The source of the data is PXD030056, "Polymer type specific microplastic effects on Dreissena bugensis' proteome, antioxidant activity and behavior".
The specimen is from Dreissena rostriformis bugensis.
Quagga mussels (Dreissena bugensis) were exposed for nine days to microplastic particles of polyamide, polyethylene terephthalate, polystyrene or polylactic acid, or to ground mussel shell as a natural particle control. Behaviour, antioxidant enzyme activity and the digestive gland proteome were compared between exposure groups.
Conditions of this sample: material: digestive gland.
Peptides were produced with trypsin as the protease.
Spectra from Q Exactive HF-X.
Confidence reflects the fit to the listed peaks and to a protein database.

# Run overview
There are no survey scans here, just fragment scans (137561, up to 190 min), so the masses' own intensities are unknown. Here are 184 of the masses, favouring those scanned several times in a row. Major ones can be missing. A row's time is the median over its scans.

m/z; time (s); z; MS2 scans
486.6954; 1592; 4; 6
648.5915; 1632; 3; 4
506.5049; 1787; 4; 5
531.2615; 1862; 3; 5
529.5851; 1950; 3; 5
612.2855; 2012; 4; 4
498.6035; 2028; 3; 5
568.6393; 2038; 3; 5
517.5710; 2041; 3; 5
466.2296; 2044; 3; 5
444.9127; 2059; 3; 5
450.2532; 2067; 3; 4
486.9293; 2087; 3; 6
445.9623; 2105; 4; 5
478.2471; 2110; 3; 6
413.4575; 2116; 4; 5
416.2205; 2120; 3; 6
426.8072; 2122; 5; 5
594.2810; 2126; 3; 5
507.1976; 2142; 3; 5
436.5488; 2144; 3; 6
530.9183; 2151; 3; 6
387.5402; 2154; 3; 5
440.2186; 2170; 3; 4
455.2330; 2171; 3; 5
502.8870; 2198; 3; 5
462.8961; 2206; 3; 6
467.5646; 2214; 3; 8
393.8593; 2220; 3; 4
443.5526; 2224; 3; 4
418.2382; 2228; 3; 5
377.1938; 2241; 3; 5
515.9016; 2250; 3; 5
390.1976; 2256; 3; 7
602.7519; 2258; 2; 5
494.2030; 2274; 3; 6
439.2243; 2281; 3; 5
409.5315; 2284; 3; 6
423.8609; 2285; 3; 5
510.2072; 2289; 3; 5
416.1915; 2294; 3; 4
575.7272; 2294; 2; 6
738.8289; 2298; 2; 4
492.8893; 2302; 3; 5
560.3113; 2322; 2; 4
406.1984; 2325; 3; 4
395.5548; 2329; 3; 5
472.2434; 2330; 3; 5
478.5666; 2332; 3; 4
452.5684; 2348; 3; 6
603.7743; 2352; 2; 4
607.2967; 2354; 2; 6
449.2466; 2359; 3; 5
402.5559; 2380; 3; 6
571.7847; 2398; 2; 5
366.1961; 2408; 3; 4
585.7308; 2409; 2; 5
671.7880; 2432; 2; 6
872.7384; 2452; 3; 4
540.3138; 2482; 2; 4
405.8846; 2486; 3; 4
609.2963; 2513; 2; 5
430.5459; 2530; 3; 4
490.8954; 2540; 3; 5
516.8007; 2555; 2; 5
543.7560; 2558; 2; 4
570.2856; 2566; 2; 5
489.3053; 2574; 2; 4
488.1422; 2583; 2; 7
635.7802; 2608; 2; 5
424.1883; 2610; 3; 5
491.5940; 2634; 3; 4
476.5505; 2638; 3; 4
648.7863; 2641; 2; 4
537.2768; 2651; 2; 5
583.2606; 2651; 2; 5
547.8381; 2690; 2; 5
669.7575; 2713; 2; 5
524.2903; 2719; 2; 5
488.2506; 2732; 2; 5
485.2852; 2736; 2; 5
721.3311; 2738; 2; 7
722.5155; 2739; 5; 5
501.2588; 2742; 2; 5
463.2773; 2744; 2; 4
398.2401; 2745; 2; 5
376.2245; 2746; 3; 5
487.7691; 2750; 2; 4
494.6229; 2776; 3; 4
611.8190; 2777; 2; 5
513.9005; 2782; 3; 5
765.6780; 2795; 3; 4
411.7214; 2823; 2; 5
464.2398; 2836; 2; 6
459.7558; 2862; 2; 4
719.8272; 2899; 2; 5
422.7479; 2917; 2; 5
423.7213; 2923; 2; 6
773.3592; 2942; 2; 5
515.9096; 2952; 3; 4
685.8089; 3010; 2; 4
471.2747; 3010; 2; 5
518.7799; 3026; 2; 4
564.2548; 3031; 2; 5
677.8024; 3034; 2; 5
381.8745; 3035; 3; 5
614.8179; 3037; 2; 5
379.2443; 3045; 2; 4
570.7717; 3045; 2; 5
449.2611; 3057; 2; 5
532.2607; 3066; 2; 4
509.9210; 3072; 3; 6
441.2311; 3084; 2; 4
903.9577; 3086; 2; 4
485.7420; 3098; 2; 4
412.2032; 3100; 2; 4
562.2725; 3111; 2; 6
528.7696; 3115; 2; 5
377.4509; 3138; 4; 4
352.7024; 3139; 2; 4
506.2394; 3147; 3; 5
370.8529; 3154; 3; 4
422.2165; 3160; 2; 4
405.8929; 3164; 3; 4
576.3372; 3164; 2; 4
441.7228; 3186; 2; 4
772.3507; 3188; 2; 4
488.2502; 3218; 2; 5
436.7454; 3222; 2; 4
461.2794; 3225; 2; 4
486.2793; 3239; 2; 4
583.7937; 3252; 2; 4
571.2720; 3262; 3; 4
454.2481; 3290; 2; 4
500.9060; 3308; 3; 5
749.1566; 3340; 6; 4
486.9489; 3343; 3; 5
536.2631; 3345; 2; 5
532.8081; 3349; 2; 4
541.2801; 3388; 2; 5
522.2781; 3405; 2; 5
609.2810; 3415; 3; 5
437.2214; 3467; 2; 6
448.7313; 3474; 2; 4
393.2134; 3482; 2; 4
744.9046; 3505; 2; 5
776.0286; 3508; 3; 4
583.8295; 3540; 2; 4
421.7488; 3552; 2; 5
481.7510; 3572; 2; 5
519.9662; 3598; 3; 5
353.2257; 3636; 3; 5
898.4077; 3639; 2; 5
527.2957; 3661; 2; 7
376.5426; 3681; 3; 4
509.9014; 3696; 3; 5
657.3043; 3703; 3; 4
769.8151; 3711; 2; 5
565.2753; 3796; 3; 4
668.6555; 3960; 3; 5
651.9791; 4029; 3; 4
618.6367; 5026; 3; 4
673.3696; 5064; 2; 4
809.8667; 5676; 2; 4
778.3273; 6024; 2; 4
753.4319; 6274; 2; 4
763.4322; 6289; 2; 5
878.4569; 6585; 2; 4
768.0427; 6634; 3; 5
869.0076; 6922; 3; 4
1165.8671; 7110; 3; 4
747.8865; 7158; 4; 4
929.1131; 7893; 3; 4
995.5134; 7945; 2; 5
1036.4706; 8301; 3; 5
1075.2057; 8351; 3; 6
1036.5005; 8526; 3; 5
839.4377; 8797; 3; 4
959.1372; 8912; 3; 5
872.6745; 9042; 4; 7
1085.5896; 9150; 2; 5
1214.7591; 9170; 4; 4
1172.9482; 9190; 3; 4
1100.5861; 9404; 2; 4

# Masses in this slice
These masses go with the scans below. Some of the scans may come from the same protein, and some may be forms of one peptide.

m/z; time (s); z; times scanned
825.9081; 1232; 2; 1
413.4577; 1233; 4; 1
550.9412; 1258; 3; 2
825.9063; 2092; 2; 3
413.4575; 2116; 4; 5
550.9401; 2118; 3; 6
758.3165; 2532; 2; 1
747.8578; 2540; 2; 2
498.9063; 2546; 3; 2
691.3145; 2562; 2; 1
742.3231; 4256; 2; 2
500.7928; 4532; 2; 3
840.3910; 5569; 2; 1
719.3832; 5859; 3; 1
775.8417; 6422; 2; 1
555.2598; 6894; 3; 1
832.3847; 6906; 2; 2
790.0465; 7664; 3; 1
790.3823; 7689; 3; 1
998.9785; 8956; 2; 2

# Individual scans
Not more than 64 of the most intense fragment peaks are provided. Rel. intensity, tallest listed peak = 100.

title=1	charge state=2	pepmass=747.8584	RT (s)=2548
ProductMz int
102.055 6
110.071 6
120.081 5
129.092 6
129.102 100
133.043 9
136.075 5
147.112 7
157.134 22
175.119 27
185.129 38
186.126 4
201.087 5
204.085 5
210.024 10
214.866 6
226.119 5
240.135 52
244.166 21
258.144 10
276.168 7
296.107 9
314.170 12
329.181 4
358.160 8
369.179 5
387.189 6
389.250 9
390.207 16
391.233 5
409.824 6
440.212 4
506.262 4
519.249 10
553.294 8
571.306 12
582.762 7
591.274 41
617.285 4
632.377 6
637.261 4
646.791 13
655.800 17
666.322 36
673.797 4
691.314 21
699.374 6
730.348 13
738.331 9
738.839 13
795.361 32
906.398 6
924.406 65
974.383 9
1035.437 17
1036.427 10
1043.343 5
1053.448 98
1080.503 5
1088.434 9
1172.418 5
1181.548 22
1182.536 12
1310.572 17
Assignments: 175.119 y1 +R; 276.168 y2 +T; 390.207 y3 +N; 519.249 y4 +E; 666.322 y5 +F; 795.361 y6 +E; 924.406 y7 +E; 1053.448 y8 +E; 1181.548 y9 +K; 591.274 y9^2; 1310.572 y10 +E; 655.800 y10^2; 691.314 y11^2 +A; 185.129 b2 +IA; 314.170 b3 +E; 571.306 b5 +KE; 906.398 y7-H2O; 1035.437 y8-H2O; 1036.427 y8-NH3; 582.762 y9-NH3^2; 646.791 y10-H2O^2; 553.294 b5-H2O; 157.134 a2; 738.839 precursor-H2O^2; 201.087 int. AE; 240.135 int. EK-H2O; 258.144 int. EK; 329.181 int. AEK; 369.179 int. EKE-H2O; 387.189 int. EKE; 102.055 imm E; 120.081 imm F
Top hit: IAEKEEEFENTR, 99%
Protein: Myosin tail domain-containing protein (DPMN_036197, A0A9D4MAI0, Dreissena polymorpha)

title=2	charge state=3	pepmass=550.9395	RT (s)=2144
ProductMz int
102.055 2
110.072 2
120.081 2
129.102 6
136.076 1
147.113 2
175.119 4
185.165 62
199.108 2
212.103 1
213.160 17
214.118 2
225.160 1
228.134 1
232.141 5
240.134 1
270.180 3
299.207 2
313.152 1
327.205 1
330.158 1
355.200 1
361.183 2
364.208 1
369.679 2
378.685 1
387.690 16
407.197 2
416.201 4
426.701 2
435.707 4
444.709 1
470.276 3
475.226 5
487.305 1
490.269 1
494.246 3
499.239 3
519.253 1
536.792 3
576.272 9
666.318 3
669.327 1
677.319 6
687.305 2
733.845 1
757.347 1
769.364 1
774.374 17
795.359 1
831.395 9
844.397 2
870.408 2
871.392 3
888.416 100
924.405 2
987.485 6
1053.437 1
Compared with scan 1, this peptide measures about 156.09 Da heavier. Recurring here: that scan's y1, y4, y5, y6, y7 and y8. Moved by the same mass: that scan's b3 to 470.276 (b4 here).
Assignments: 175.119 y1 +R; 519.253 y4 +ENT; 666.318 y5 +F; 795.359 y6 +E; 924.405 y7 +E; 1053.437 y8 +E; 470.276 b4; 364.208 b6^2 +KE; 355.200 b6-H2O^2; 102.055 imm E; 120.081 imm F
Top hit: RIAEKEEEFENTR, 90%
Protein: Myosin tail domain-containing protein (DPMN_036197, A0A9D4MAI0, Dreissena polymorpha)

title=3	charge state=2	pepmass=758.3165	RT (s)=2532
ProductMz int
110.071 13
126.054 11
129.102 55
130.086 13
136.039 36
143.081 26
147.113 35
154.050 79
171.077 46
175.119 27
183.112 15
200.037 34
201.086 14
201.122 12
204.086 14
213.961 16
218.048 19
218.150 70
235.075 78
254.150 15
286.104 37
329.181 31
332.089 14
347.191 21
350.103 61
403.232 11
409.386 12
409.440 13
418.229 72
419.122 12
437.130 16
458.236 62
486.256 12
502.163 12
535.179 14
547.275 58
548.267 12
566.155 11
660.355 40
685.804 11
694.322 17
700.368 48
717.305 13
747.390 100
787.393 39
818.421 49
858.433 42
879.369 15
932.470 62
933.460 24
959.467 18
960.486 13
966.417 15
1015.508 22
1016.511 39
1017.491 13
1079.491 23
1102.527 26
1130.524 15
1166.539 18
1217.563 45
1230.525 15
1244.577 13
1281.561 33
Assignments: 147.113 y1 +K; 218.150 y2 +A; 347.191 y3 +E; 418.229 y4 +A; 547.275 y5 +E; 660.355 y6 +L; 747.390 y7 +S; 818.421 y8 +A; 932.470 y9 +N; 1079.491 y10 +M[Oxidation]; 1166.539 y11 +S; 1281.561 y12 +D; 235.075 b2 +SM[Oxidation]; 350.103 b3 +D; 437.130 b4 +S; 129.102 y1-H2O; 130.086 y1-NH3; 201.122 y2-NH3; 329.181 y3-H2O; 1015.508 y10-CH4SO; 1217.563 y12-CH4SO; 171.077 b2-CH4SO; 286.104 b3-CH4SO; 332.089 b3-H2O; 419.122 b4-H2O; 566.155 b5-H2O; 201.086 int. EA
Top hit: SM[Oxidation]DSM[Oxidation]NASLEAEAK, 99%
Protein: Myosin tail domain-containing protein (DPMN_036197, A0A9D4MAI0, Dreissena polymorpha)

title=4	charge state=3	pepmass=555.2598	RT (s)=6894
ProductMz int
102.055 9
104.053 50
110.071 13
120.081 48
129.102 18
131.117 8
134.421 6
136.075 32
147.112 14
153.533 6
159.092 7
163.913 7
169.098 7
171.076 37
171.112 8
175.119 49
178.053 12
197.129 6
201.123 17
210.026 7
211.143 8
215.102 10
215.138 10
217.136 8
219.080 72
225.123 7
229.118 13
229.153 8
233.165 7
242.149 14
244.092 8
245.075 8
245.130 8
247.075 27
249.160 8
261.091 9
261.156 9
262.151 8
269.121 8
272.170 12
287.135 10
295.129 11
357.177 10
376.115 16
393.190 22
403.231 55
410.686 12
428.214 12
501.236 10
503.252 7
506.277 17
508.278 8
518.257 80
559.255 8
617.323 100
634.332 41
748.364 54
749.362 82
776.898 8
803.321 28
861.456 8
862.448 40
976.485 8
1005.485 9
Assignments: 175.119 y1 +R; 403.231 y3 +VE; 518.257 y4 +D; 617.323 y5 +V; 748.364 y6 +M; 861.456 y7 +L; 976.485 y8 +D; 242.149 b2 +LQ; 428.214 b4 +GE; 559.255 b5 +M; 803.321 b7 +ED; 287.135 y2-NH3; 501.236 y4-NH3; 225.123 b2-NH3; 376.115 int. MED; 102.055 imm E; 104.053 imm M
Top hit: LQGEMEDLMVDVER, 99%
Protein: Myosin tail domain-containing protein (DPMN_036197, A0A9D4MAI0, Dreissena polymorpha)

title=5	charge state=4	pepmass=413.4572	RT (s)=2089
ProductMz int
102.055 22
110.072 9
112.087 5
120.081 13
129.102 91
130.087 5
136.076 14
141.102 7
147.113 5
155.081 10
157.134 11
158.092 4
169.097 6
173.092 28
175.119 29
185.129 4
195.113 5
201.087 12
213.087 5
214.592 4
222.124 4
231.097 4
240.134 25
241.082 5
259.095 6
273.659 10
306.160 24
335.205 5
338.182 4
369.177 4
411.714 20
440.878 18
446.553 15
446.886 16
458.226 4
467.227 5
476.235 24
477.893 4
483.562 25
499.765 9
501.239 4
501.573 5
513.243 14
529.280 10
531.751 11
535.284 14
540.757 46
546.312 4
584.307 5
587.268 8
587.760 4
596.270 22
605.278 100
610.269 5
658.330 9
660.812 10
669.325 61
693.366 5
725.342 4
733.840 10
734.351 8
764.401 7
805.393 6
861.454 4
Against scan 1, the neutral mass is about 156.10 Da heavier. Recurring here: that scan's b2 and y1. Shifted by that mass, divided by the ion's charge: scan 1's y3 to 546.312 (y4 here), y9^2 to 669.325 (y10^2 here), y10^2 to 733.840 (y11^2 here).
Assignments: 175.119 y1 +R; 546.312 y4 +NTR; 273.659 y4^2; 338.182 y5^2 +E; 411.714 y6^2 +F; 476.235 y7^2 +E; 540.757 y8^2 +E; 605.278 y9^2 +E; 669.325 y10^2 +K; 446.553 y10^3; 733.840 y11^2 +E; 513.243 y12^3 +A; 185.129 b2 +IA; 158.092 y1-NH3; 529.280 y4-NH3; 658.330 y5-NH3; 805.393 y6-NH3; 467.227 y7-H2O^2; 531.751 y8-H2O^2; 596.270 y9-H2O^2; 157.134 a2; 173.092 int. AE-CO; 201.087 int. AE; 231.097 int. EE-CO; 241.082 int. EE-H2O; 259.095 int. EE; 458.226 int. AEKE; 501.239 int. ENTR; 102.055 imm E; 112.087 imm R-NH3; 120.081 imm F; 446.886 y10^3 iso1
Top hit: IAEKEEEFENTRR, 99%
Protein: Myosin tail domain-containing protein (DPMN_036197, A0A9D4MAI0, Dreissena polymorpha)

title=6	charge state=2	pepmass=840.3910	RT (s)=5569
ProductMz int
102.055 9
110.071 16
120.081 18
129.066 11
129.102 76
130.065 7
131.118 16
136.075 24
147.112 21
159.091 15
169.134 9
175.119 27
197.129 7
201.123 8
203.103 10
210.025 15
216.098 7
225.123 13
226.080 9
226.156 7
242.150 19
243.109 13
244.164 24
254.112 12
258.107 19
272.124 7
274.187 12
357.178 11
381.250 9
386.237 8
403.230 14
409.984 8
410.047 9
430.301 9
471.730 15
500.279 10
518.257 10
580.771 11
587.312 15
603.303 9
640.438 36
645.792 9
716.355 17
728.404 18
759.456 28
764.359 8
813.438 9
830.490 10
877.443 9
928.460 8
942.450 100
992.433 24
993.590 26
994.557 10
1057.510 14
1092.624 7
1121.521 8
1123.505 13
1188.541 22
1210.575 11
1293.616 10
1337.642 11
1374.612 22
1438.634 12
Against scan 4, this peptide measures about 16.01 Da heavier. Recurring here: that scan's b2, y1, y3 and y4. Moved by the same mass: scan 4's y6 to 764.359.
Assignments: 175.119 y1 +R; 403.230 y3 +VE; 518.257 y4 +D; 764.359 y6 +M[Oxidation]V; 877.443 y7 +L; 1121.521 y9 +ED; 1438.634 y12 +GEM; 242.150 b2 +LQ; 1057.510 y9-CH4SO; 1374.612 y12-CH4SO; 225.123 b2-NH3; 102.055 imm E
Top hit: LQGEMEDLM[Oxidation]VDVER, 90%
Protein: Myosin tail domain-containing protein (DPMN_036197, A0A9D4MAI0, Dreissena polymorpha)

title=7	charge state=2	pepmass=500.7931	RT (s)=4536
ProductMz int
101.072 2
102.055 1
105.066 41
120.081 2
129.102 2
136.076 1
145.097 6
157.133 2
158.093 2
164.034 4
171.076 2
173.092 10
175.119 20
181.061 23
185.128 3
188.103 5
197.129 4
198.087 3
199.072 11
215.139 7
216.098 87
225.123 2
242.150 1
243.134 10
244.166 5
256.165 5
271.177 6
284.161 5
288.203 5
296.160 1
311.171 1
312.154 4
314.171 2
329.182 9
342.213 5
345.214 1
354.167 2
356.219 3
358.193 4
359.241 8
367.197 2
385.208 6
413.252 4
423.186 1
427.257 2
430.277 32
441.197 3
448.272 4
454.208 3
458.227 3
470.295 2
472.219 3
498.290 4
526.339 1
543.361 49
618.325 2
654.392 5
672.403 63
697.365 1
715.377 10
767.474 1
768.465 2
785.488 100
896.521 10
Assignments: 175.119 y1 +R; 288.203 y2 +I; 359.241 y3 +A; 430.277 y4 +A; 543.361 y5 +I; 672.403 y6 +E; 785.488 y7 +L; 216.098 b2 +SQ; 329.182 b3 +L; 458.227 b4 +E; 158.093 y1-NH3; 271.177 y2-NH3; 342.213 y3-NH3; 413.252 y4-NH3; 526.339 y5-NH3; 654.392 y6-H2O; 767.474 y7-H2O; 768.465 y7-NH3; 896.521 y8-NH3; 448.272 y8-H2O^2; 198.087 b2-H2O; 199.072 b2-NH3; 311.171 b3-H2O; 312.154 b3-NH3; 441.197 b4-NH3; 188.103 a2; 157.133 int. IA-CO; 185.128 int. IA; 215.139 int. LE-CO; 225.123 int. LE-H2O; 242.150 int. QL; 243.134 int. LE; 256.165 int. IAA; 296.160 int. EIA-H2O; 314.171 int. EIA; 356.219 int. LEI; 385.208 int. EIAA; 427.257 int. LEIA; 101.072 imm Q; 102.055 imm E
Top hit: SQLEIAAIR, 99%
Protein: Myosin tail domain-containing protein (DPMN_036197, A0A9D4MAI0, Dreissena polymorpha)

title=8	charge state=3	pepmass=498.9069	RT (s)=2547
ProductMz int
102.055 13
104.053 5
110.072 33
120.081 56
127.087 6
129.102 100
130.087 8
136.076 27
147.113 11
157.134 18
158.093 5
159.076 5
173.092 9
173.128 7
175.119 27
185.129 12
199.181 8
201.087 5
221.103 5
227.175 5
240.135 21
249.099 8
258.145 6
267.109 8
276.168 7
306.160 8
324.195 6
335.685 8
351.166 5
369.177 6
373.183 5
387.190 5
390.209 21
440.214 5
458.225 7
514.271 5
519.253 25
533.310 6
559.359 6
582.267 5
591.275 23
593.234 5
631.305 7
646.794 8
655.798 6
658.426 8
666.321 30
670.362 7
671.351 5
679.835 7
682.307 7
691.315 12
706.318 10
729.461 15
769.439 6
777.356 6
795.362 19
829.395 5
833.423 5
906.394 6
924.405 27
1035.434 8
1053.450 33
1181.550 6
The same neutral mass as scan 1, in a different charge state and at about the same time. Recurring here: scan 1's y5, y6, y7, y8, y9, y9^2, y10^2 and y11^2.
Assignments: 175.119 y1 +R; 276.168 y2 +T; 390.209 y3 +N; 519.253 y4 +E; 666.321 y5 +F; 795.362 y6 +E; 924.405 y7 +E; 1053.450 y8 +E; 1181.550 y9 +K; 591.275 y9^2; 655.798 y10^2 +E; 691.315 y11^2 +A; 185.129 b2 +IA; 829.395 b7; 158.093 y1-NH3; 373.183 y3-NH3; 777.356 y6-H2O; 906.394 y7-H2O; 1035.434 y8-H2O; 582.267 y9-H2O^2; 646.794 y10-H2O^2; 682.307 y11-H2O^2; 157.134 a2; 173.092 int. AE-CO; 201.087 int. AE; 240.135 int. EK-H2O; 258.145 int. EK; 369.177 int. EKE-H2O; 387.190 int. EKE; 458.225 int. AEKE; 102.055 imm E; 120.081 imm F
Top hit: IAEKEEEFENTR, 99%
Protein: Myosin tail domain-containing protein (DPMN_036197, A0A9D4MAI0, Dreissena polymorpha)

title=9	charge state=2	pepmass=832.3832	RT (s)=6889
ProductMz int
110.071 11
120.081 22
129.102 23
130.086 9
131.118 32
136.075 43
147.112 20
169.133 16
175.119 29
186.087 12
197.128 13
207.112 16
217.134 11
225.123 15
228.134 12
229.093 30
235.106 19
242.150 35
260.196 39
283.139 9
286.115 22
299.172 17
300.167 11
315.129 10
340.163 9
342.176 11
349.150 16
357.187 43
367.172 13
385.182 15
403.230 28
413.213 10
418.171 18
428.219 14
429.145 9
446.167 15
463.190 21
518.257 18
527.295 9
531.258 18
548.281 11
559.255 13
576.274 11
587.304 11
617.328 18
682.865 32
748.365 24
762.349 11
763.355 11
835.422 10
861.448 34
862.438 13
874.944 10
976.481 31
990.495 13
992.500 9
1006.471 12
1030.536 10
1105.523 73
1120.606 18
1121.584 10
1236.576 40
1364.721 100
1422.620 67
Same neutral mass as scan 4, at another charge and at about the same time. The peaks in common include that scan's b5, y1, y3, y4, y5, y6, y7 and y8.
Assignments: 175.119 y1 +R; 403.230 y3 +VE; 518.257 y4 +D; 617.328 y5 +V; 748.365 y6 +M; 861.448 y7 +L; 976.481 y8 +D; 1105.523 y9 +E; 1236.576 y10 +M; 1422.620 y12 +GE; 242.150 b2 +LQ; 299.172 b3 +G; 428.219 b4 +E; 559.255 b5 +M; 225.123 b2-NH3; 531.258 a5; 315.129 int. QGE; 446.167 int. QGEM
Top hit: LQGEMEDLMVDVER, 99%
Protein: Myosin tail domain-containing protein (DPMN_036197, A0A9D4MAI0, Dreissena polymorpha)

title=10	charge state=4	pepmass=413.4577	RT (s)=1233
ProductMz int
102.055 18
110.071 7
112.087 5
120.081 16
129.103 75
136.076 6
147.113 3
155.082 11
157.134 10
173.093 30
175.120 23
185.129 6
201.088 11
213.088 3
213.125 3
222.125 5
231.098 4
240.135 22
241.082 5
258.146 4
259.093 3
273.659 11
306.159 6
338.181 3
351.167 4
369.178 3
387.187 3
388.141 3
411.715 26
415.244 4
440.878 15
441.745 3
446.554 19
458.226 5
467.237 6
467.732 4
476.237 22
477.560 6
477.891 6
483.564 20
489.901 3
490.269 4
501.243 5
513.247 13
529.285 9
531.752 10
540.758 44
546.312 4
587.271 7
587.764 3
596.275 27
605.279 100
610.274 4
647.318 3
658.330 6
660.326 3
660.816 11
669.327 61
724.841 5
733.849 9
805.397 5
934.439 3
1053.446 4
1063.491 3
Same precursor as scan 5, but 14 min earlier. Recurring here: scan 5's y6^2, y7^2, y8^2, y9^2, y10^2, y10^3, y11^2 and y12^3.
Assignments: 175.120 y1 +R; 546.312 y4 +NTR; 273.659 y4^2; 338.181 y5^2 +E; 411.715 y6^2 +F; 476.237 y7^2 +E; 540.758 y8^2 +E; 605.279 y9^2 +E; 669.327 y10^2 +K; 446.554 y10^3; 733.849 y11^2 +E; 513.247 y12^3 +A; 185.129 b2 +IA; 610.274 b10^2; 415.244 y3-NH3; 529.285 y4-NH3; 658.330 y5-NH3; 805.397 y6-NH3; 934.439 y7-NH3; 1063.491 y8-NH3; 531.752 y8-H2O^2; 596.275 y9-H2O^2; 660.326 y10-H2O^2; 660.816 y10-NH3^2; 724.841 y11-H2O^2; 213.125 b4-NH3^2; 157.134 a2; 173.093 int. AE-CO; 201.088 int. AE; 231.098 int. EE-CO; 240.135 int. EK-H2O; 241.082 int. EE-H2O; 258.146 int. EK; 259.093 int. EE; 369.178 int. EKE-H2O; 387.187 int. EKE; 458.226 int. AEKE; 501.243 int. ENTR; 102.055 imm E; 112.087 imm R-NH3; 120.081 imm F
Top hit: IAEKEEEFENTRR, 99%
Protein: Myosin tail domain-containing protein (DPMN_036197, A0A9D4MAI0, Dreissena polymorpha)

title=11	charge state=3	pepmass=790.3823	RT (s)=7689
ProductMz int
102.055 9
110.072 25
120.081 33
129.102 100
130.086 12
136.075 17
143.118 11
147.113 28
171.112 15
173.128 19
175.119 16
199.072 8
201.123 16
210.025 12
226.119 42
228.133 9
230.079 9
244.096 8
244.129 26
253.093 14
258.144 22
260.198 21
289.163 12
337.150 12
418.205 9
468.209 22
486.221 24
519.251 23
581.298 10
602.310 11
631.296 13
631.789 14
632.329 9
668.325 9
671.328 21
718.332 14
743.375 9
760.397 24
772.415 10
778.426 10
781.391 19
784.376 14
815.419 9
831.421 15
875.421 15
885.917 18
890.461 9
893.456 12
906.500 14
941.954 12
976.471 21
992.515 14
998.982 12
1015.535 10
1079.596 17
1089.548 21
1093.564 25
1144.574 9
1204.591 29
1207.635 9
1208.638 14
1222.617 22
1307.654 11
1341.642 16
Assignments: 175.119 y1 +R; 289.163 y3 +GG; 418.205 y4 +E; 519.251 y5 +T; 632.329 y6 +L; 760.397 y7 +Q; 875.421 y8 +D; 976.471 y9 +T; 1089.548 y10 +L; 1204.591 y11 +D; 1341.642 y12 +H; 671.328 y12^2; 941.954 y17^2; 998.982 y18^2 +N; 244.096 b2 +EN; 743.375 y7-NH3; 581.298 b5-H2O; 631.296 b11-H2O^2; 631.789 b11-NH3^2; 102.055 a1; 784.376 precursor-NH3^3; 110.072 imm H
Top hit: ENKNLADEIHDLTDQLTEGGR with an M+1 precursor, 99%
Protein: Myosin tail domain-containing protein (DPMN_036197, A0A9D4MAI0, Dreissena polymorpha)

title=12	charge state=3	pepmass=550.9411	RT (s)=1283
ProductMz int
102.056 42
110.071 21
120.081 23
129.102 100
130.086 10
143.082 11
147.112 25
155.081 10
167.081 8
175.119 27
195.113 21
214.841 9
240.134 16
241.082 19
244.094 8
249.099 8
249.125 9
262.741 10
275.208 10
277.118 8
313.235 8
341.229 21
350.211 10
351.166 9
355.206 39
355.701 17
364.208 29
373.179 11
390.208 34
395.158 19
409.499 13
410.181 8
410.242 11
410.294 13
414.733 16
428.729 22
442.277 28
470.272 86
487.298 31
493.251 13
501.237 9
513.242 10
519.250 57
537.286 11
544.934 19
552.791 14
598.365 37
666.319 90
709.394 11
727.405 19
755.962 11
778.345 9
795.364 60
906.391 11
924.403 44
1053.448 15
Same precursor as scan 2, but 14 min earlier. The peaks in common include scan 2's b4, b6^2, y1, y4, y5, y6, y7 and y8.
Assignments: 175.119 y1 +R; 390.208 y3 +NT; 519.250 y4 +E; 666.319 y5 +F; 795.364 y6 +E; 924.403 y7 +E; 1053.448 y8 +E; 341.229 b3 +RIA; 470.272 b4 +E; 598.365 b5 +K; 727.405 b6 +E; 364.208 b6^2; 428.729 b7^2 +E; 493.251 b8^2 +E; 373.179 y3-NH3; 501.237 y4-H2O; 906.391 y7-H2O; 709.394 b6-H2O; 355.206 b6-H2O^2; 313.235 a3; 442.277 a4; 544.934 precursor-H2O^3; 244.094 int. EN; 249.125 int. EF-CO; 277.118 int. EF; 102.056 imm E; 120.081 imm F
Top hit: RIAEKEEEFENTR, 99%
Protein: Myosin tail domain-containing protein (DPMN_036197, A0A9D4MAI0, Dreissena polymorpha)

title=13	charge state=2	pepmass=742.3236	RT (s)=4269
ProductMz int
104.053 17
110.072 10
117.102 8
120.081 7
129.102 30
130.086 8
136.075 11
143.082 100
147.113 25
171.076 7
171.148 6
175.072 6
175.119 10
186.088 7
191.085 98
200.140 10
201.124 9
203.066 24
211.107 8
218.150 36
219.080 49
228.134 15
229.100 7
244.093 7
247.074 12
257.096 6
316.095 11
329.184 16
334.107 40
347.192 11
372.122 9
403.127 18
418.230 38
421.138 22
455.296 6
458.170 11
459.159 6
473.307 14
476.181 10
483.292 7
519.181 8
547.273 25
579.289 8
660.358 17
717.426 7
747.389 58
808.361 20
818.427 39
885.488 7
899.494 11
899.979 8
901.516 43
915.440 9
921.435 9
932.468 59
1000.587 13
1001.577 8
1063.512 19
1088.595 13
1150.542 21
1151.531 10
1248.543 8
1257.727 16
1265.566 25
Against scan 3, the neutral mass is about 31.99 Da lighter. The peaks in common include scan 3's y2, y3, y4, y5, y6, y7, y8 and y9.
Assignments: 147.113 y1 +K; 218.150 y2 +A; 347.192 y3 +E; 418.230 y4 +A; 547.273 y5 +E; 660.358 y6 +L; 747.389 y7 +S; 818.427 y8 +A; 932.468 y9 +N; 1063.512 y10 +M; 1150.542 y11 +S; 1265.566 y12 +D; 219.080 b2 +SM; 334.107 b3 +D; 421.138 b4 +S; 129.102 y1-H2O; 130.086 y1-NH3; 200.140 y2-H2O; 201.124 y2-NH3; 329.184 y3-H2O; 915.440 y9-NH3; 1248.543 y12-NH3; 316.095 b3-H2O; 403.127 b4-H2O; 191.085 a2; 175.072 int. DS-CO; 186.088 int. NA; 203.066 int. DS; 247.074 int. MD; 104.053 imm M
Top hit: SMDSMNASLEAEAK, 99%
Protein: Myosin tail domain-containing protein (DPMN_036197, A0A9D4MAI0, Dreissena polymorpha)

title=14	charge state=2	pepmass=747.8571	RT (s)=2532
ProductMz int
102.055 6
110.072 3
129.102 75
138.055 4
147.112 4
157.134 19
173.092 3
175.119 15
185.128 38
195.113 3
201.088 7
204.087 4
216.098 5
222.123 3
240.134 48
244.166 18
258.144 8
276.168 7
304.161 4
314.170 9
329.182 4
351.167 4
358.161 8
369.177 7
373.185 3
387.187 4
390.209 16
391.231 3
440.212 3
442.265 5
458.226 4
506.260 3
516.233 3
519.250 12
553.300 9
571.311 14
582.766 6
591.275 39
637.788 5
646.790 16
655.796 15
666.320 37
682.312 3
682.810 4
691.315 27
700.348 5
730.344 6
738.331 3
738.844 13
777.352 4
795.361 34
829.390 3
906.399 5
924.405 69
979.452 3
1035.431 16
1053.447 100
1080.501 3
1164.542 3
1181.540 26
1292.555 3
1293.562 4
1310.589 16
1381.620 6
Same neutral mass as scan 8, in a different charge state and at about the same time. Recurring here: scan 8's y5, y6, y7, y8, y9, y9^2, y10^2 and y11^2.
Assignments: 175.119 y1 +R; 276.168 y2 +T; 390.209 y3 +N; 519.250 y4 +E; 666.320 y5 +F; 795.361 y6 +E; 924.405 y7 +E; 1053.447 y8 +E; 1181.540 y9 +K; 591.275 y9^2; 1310.589 y10 +E; 655.796 y10^2; 1381.620 y11 +A; 691.315 y11^2; 185.128 b2 +IA; 314.170 b3 +E; 442.265 b4 +K; 571.311 b5 +E; 700.348 b6 +E; 829.390 b7 +E; 373.185 y3-NH3; 777.352 y6-H2O; 906.399 y7-H2O; 1035.431 y8-H2O; 582.766 y9-NH3^2; 1293.562 y10-NH3; 646.790 y10-H2O^2; 682.312 y11-H2O^2; 553.300 b5-H2O; 157.134 a2; 173.092 int. AE-CO; 201.088 int. AE; 216.098 int. NT; 240.134 int. EK-H2O; 258.144 int. EK; 329.182 int. AEK; 369.177 int. EKE-H2O; 387.187 int. EKE; 458.226 int. AEKE; 516.233 int. EKEE; 102.055 imm E; 682.810 y11-H2O^2 iso1
Top hit: IAEKEEEFENTR, 99%
Protein: Myosin tail domain-containing protein (DPMN_036197, A0A9D4MAI0, Dreissena polymorpha)

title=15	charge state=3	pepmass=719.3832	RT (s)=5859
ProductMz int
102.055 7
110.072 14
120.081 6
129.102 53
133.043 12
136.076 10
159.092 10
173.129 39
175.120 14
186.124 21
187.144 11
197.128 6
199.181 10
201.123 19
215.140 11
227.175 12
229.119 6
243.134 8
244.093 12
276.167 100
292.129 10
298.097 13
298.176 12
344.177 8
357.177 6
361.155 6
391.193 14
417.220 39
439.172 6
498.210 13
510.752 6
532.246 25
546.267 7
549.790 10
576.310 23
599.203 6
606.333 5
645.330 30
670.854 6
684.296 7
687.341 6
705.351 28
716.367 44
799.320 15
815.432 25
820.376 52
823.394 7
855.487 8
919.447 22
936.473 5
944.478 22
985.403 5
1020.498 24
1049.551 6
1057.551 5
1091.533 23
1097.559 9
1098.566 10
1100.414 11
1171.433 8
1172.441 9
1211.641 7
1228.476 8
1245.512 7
Assignments: 175.120 y1 +R; 417.220 y4 +GAN; 532.246 y5 +D; 645.330 y6 +L; 716.367 y7 +A; 815.432 y8 +V; 944.478 y9 +E; 1057.551 y10 +L; 129.102 b2^2 +KK; 855.487 b7; 1098.566 b9 +NE; 549.790 b9^2; 1211.641 b10 +L; 606.333 b10^2; 670.854 b11^2 +E; 244.093 int. DGA; 357.177 int. QDI; 102.055 imm E
Top hit: KKLEQDINELEVALDGANR with an M+1 precursor, 99%
Protein: Myosin tail domain-containing protein (DPMN_036197, A0A9D4MAI0, Dreissena polymorpha)

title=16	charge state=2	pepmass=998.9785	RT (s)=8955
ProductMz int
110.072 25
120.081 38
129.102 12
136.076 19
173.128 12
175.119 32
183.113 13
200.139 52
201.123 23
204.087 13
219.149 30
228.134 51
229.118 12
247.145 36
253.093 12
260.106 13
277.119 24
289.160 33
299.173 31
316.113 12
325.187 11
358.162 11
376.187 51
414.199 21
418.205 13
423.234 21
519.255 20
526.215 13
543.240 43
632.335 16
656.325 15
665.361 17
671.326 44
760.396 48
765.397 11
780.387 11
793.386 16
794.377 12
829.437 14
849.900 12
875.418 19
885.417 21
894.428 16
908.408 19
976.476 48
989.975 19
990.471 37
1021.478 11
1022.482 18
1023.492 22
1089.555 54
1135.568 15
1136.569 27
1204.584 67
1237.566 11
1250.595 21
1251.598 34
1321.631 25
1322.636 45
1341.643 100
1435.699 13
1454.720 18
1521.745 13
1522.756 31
Assignments: 175.119 y1 +R; 289.160 y3 +GG; 418.205 y4 +E; 519.255 y5 +T; 632.335 y6 +L; 760.396 y7 +Q; 875.418 y8 +D; 976.476 y9 +T; 1089.555 y10 +L; 1204.584 y11 +D; 1341.643 y12 +H; 671.326 y12^2; 1454.720 y13 +I; 849.900 y15^2 +DE; 885.417 y16^2 +A; 228.134 b2 +NL; 299.173 b3 +A; 414.199 b4 +D; 543.240 b5 +E; 656.325 b6 +I; 793.386 b7 +H; 908.408 b8 +D; 1237.566 b11 +LTD; 526.215 b5-NH3; 200.139 a2; 989.975 precursor-H2O^2; 990.471 precursor-NH3^2; 201.123 int. DL-CO; 229.118 int. DL; 253.093 int. HD; 316.113 int. ADE; 358.162 int. DEI; 110.072 imm H
Top hit: NLADEIHDLTDQLTEGGR, 99%
Protein: Myosin tail domain-containing protein (DPMN_036197, A0A9D4MAI0, Dreissena polymorpha)
Likely also present: VFEVSLADLQNDEITFR [z=2] - 247.145 b2; 376.187 b3; 423.234 y3; 665.361 y5; 780.387 y6; 894.428 y7; 1135.568 y9; 1250.595 y10; 1321.631 y11

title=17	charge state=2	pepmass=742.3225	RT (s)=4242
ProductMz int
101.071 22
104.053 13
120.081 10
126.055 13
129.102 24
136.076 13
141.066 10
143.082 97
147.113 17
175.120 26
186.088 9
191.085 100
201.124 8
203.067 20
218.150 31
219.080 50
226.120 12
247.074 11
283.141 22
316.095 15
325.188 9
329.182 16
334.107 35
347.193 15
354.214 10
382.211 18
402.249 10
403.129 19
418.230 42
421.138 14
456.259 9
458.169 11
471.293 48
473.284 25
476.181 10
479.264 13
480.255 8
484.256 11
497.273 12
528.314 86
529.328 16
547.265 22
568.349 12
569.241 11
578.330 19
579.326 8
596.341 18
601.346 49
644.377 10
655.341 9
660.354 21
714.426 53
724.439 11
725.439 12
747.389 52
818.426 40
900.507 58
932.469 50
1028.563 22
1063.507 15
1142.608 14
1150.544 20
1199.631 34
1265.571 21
Same precursor as scan 13 and at about the same time. Recurring here: scan 13's y4, y6, y7, y8, y9, y10, y11 and y12.
Assignments: 147.113 y1 +K; 218.150 y2 +A; 347.193 y3 +E; 418.230 y4 +A; 660.354 y6 +LE; 747.389 y7 +S; 818.426 y8 +A; 932.469 y9 +N; 1063.507 y10 +M; 1150.544 y11 +S; 1265.571 y12 +D; 219.080 b2 +SM; 334.107 b3 +D; 421.138 b4 +S; 129.102 y1-H2O; 201.124 y2-NH3; 329.182 y3-H2O; 316.095 b3-H2O; 403.129 b4-H2O; 191.085 a2; 104.053 imm M
Top hit: SMDSMNASLEAEAK, 99%
Protein: Myosin tail domain-containing protein (DPMN_036197, A0A9D4MAI0, Dreissena polymorpha)

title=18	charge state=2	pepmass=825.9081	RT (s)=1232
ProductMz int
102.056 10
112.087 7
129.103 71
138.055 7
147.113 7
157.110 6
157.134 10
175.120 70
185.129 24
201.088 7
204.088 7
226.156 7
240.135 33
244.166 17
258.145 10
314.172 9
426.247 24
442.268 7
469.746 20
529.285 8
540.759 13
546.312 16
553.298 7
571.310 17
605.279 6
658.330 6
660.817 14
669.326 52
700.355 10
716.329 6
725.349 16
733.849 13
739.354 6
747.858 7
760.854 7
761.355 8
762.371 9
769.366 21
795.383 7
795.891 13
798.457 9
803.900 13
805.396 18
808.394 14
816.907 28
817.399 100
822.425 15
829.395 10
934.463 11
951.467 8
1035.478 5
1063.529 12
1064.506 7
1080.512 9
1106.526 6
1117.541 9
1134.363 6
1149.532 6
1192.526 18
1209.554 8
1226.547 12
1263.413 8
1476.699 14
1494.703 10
The same neutral mass as scan 10, in a different charge state and at about the same time. The peaks in common include that scan's b2, y1, y4, y8^2, y9^2, y10^2 and y11^2.
Assignments: 175.120 y1 +R; 546.312 y4 +NTR; 822.425 y6 +FE; 951.467 y7 +E; 1080.512 y8 +E; 540.759 y8^2; 1209.554 y9 +E; 605.279 y9^2; 669.326 y10^2 +K; 733.849 y11^2 +E; 769.366 y12^2 +A; 185.129 b2 +IA; 314.172 b3 +E; 442.268 b4 +K; 571.310 b5 +E; 700.355 b6 +E; 829.395 b7 +E; 1476.699 b12; 157.110 y1-H2O; 529.285 y4-NH3; 658.330 y5-NH3; 805.396 y6-NH3; 1192.526 y9-NH3; 660.817 y10-NH3^2; 760.854 y12-NH3^2; 553.298 b5-H2O; 157.134 a2; 816.907 precursor-H2O^2; 817.399 precursor-NH3^2; 201.088 int. AE; 240.135 int. EK-H2O; 258.145 int. EK; 102.056 imm E; 112.087 imm R-NH3; 761.355 y12-NH3^2 iso1
Top hit: IAEKEEEFENTRR, 99%
Protein: Myosin tail domain-containing protein (DPMN_036197, A0A9D4MAI0, Dreissena polymorpha)

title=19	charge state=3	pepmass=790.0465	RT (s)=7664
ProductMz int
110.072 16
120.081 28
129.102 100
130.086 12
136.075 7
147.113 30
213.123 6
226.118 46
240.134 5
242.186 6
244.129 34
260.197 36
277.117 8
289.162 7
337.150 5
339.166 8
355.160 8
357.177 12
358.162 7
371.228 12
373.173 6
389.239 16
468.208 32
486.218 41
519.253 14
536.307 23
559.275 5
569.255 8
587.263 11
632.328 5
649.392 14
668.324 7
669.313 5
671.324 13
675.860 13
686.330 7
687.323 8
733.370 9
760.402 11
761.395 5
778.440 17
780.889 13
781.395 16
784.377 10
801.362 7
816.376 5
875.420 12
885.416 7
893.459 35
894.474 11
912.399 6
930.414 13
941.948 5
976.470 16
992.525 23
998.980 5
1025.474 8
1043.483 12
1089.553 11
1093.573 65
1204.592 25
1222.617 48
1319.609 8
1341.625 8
Relative to scan 16, this peptide measures about 371.18 Da heavier. Recurring here: scan 16's y7, y8, y9, y10, y11, y12, y12^2 and y16^2.
Assignments: 289.162 y3 +GGR; 519.253 y5 +TE; 632.328 y6 +L; 760.402 y7 +Q; 875.420 y8 +D; 976.470 y9 +T; 1089.553 y10 +L; 1204.592 y11 +D; 1341.625 y12 +H; 671.324 y12^2; 885.416 y16^2; 941.948 y17^2 +L; 998.980 y18^2 +N; 355.160 b3-NH3; 784.377 precursor-NH3^3; 110.072 imm H
Top hit: ENKNLADEIHDLTDQLTEGGR, 99%
Protein: Myosin tail domain-containing protein (DPMN_036197, A0A9D4MAI0, Dreissena polymorpha)

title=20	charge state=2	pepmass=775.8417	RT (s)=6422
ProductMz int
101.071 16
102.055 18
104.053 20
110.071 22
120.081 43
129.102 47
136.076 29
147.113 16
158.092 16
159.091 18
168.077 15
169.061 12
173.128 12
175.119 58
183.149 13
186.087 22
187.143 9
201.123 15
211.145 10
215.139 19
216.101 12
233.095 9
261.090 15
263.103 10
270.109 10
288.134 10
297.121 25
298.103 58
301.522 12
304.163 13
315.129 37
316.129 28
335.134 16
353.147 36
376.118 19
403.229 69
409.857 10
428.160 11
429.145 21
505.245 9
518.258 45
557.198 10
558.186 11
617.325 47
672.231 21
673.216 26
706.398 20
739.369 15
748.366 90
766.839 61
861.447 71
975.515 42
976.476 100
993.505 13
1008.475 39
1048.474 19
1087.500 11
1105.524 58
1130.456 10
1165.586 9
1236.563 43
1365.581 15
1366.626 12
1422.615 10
Relative to scan 9, this peptide measures about 113.08 Da lighter. The peaks in common include scan 9's y4, y5, y6, y7, y8, y9, y10 and y12. Shifted by that mass: scan 9's b3 to 186.087 (b2 here), b4 to 315.129 (b3 here).
Assignments: 175.119 y1 +R; 304.163 y2 +E; 403.229 y3 +V; 518.258 y4 +D; 617.325 y5 +V; 748.366 y6 +M; 861.447 y7 +L; 976.476 y8 +D; 1105.524 y9 +E; 1236.563 y10 +M; 1422.615 y12 +GE; 186.087 b2 +QG; 315.129 b3 +E; 1087.500 y9-H2O; 168.077 b2-H2O; 169.061 b2-NH3; 297.121 b3-H2O; 298.103 b3-NH3; 428.160 b4-H2O; 429.145 b4-NH3; 557.198 b5-H2O; 558.186 b5-NH3; 672.231 b6-H2O; 673.216 b6-NH3; 1130.456 b10-H2O; 101.071 a1; 158.092 a2; 766.839 precursor-H2O^2; 233.095 int. EM-CO; 261.090 int. EM; 376.118 int. MED; 102.055 imm E; 104.053 imm M
Top hit: QGEMEDLMVDVER, 99%
Protein: Myosin tail domain-containing protein (DPMN_036197, A0A9D4MAI0, Dreissena polymorpha)

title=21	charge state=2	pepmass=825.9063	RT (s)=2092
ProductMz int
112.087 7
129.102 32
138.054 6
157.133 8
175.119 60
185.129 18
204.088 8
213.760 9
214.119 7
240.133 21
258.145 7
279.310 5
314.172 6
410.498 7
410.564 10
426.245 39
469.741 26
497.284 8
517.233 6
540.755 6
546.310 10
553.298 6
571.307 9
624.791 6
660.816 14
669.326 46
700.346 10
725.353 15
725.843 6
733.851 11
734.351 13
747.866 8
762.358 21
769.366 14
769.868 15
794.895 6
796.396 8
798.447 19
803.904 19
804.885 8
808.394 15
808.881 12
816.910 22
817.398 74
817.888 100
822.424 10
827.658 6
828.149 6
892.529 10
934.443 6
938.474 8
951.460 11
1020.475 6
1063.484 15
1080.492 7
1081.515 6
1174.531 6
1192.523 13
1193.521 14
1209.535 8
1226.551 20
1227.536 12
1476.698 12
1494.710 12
Same neutral mass as scan 5, in a different charge state and at about the same time. Recurring here: scan 5's b2, y1, y4, y8^2, y10^2 and y11^2.
Assignments: 175.119 y1 +R; 546.310 y4 +NTR; 822.424 y6 +FE; 951.460 y7 +E; 1080.492 y8 +E; 540.755 y8^2; 1209.535 y9 +E; 669.326 y10^2 +K; 733.851 y11^2 +E; 769.366 y12^2 +A; 185.129 b2 +IA; 314.172 b3 +E; 571.307 b5 +KE; 700.346 b6 +E; 1476.698 b12; 934.443 y7-NH3; 1063.484 y8-NH3; 1192.523 y9-NH3; 660.816 y10-NH3^2; 553.298 b5-H2O; 157.133 a2; 816.910 precursor-H2O^2; 817.398 precursor-NH3^2; 240.133 int. EK-H2O; 258.145 int. EK; 112.087 imm R-NH3; 734.351 y11^2 iso1; 769.868 y12^2 iso1; 1193.521 y9-NH3 iso1
Top hit: IAEKEEEFENTRR, 99%
Protein: Myosin tail domain-containing protein (DPMN_036197, A0A9D4MAI0, Dreissena polymorpha)

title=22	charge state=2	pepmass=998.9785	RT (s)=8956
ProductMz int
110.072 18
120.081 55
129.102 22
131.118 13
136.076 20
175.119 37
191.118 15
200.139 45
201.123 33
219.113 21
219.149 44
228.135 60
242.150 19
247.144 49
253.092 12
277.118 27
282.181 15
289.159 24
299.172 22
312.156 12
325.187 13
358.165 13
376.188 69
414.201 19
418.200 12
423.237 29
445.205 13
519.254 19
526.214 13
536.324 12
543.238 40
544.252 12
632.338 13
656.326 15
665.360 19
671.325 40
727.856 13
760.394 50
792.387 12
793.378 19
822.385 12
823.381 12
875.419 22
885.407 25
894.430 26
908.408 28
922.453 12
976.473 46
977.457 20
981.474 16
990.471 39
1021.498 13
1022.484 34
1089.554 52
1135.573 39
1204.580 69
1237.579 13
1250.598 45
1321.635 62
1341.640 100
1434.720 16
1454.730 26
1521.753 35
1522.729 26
The same precursor as scan 16 and at about the same time. The peaks in common include scan 16's y8, y9, y10, y11, y12, y12^2, y13 and y16^2.
Assignments: 175.119 y1 +R; 289.159 y3 +GG; 418.200 y4 +E; 519.254 y5 +T; 632.338 y6 +L; 760.394 y7 +Q; 875.419 y8 +D; 976.473 y9 +T; 1089.554 y10 +L; 1204.580 y11 +D; 1341.640 y12 +H; 671.325 y12^2; 1454.730 y13 +I; 727.856 y13^2; 792.387 y14^2 +E; 885.407 y16^2 +AD; 228.135 b2 +NL; 299.172 b3 +A; 414.201 b4 +D; 543.238 b5 +E; 656.326 b6 +I; 793.378 b7 +H; 908.408 b8 +D; 1021.498 b9 +L; 1237.579 b11 +TD; 526.214 b5-NH3; 200.139 a2; 990.471 precursor-NH3^2; 242.150 int. QL; 253.092 int. HD; 110.072 imm H
Top hit: NLADEIHDLTDQLTEGGR, 99%
Protein: Myosin tail domain-containing protein (DPMN_036197, A0A9D4MAI0, Dreissena polymorpha)
Likely also present: VFEVSLADLQNDEITFR [z=2] - 247.144 b2; 376.188 b3; 423.237 y3; 665.360 y5; 894.430 y7; 1022.484 y8; 1135.573 y9; 1250.598 y10; 1321.635 y11; 1434.720 y12; 1521.753 y13

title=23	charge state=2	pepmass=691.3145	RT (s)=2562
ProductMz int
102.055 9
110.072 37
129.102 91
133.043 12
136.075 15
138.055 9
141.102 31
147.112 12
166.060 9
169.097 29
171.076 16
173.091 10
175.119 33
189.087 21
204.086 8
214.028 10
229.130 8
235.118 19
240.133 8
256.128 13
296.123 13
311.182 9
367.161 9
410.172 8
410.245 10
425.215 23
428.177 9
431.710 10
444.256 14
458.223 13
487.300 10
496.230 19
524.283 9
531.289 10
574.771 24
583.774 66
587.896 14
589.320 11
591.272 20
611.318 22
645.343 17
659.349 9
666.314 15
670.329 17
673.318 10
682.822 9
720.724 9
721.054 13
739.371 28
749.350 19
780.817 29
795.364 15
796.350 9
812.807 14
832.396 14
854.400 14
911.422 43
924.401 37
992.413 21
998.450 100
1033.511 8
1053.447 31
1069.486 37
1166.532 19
Against scan 8, this peptide measures about 113.08 Da lighter. The peaks in common include scan 8's y1, y5, y6, y7, y8 and y9^2.
Assignments: 175.119 y1 +R; 666.314 y5; 795.364 y6 +E; 924.401 y7 +E; 1053.447 y8 +E; 591.272 y9^2 +K; 458.223 b4; 992.413 b8; 173.091 a2; 102.055 imm E
Top hit: AEKEEEFENTR, 99%
Protein: Myosin tail domain-containing protein (DPMN_036197, A0A9D4MAI0, Dreissena polymorpha)

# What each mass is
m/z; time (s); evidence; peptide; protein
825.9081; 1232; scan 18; IAEKEEEFENTRR; Myosin tail domain-containing protein (A0A9D4MAI0)
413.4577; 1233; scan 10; IAEKEEEFENTRR; Myosin tail domain-containing protein (A0A9D4MAI0)
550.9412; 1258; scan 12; RIAEKEEEFENTR; Myosin tail domain-containing protein (A0A9D4MAI0)
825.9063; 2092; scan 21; IAEKEEEFENTRR; Myosin tail domain-containing protein (A0A9D4MAI0)
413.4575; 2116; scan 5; IAEKEEEFENTRR; Myosin tail domain-containing protein (A0A9D4MAI0)
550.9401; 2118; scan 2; RIAEKEEEFENTR; Myosin tail domain-containing protein (A0A9D4MAI0)
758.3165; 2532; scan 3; SM[Oxidation]DSM[Oxidation]NASLEAEAK; Myosin tail domain-containing protein (A0A9D4MAI0)
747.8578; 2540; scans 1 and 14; IAEKEEEFENTR; Myosin tail domain-containing protein (A0A9D4MAI0)
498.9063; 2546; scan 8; IAEKEEEFENTR; Myosin tail domain-containing protein (A0A9D4MAI0)
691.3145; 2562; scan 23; AEKEEEFENTR; Myosin tail domain-containing protein (A0A9D4MAI0)
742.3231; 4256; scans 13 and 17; SMDSMNASLEAEAK; Myosin tail domain-containing protein (A0A9D4MAI0)
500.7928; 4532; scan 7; SQLEIAAIR; Myosin tail domain-containing protein (A0A9D4MAI0)
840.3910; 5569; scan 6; LQGEMEDLM[Oxidation]VDVER; Myosin tail domain-containing protein (A0A9D4MAI0)
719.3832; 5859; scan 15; KKLEQDINELEVALDGANR with an M+1 precursor; Myosin tail domain-containing protein (A0A9D4MAI0)
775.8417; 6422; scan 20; QGEMEDLMVDVER; Myosin tail domain-containing protein (A0A9D4MAI0)
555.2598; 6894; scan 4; LQGEMEDLMVDVER; Myosin tail domain-containing protein (A0A9D4MAI0)
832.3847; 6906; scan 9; LQGEMEDLMVDVER; Myosin tail domain-containing protein (A0A9D4MAI0)
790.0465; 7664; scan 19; ENKNLADEIHDLTDQLTEGGR; Myosin tail domain-containing protein (A0A9D4MAI0)
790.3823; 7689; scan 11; ENKNLADEIHDLTDQLTEGGR with an M+1 precursor; Myosin tail domain-containing protein (A0A9D4MAI0)
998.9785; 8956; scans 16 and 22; NLADEIHDLTDQLTEGGR; Myosin tail domain-containing protein (A0A9D4MAI0)

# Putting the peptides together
- Scans 1, 2, 3, 4, 5, 6, 7, 8, 9, 10, 11, 12, 13, 14, 15, 16, 17, 18, 19, 20, 21, 22 and 23: 11 peptides of Myosin tail domain-containing protein (DPMN_036197, A0A9D4MAI0, Dreissena polymorpha). These scans cover residues 625-638, 705-725, 765-773, 779-792, 797-810 and 820-838 of its 1180 residues.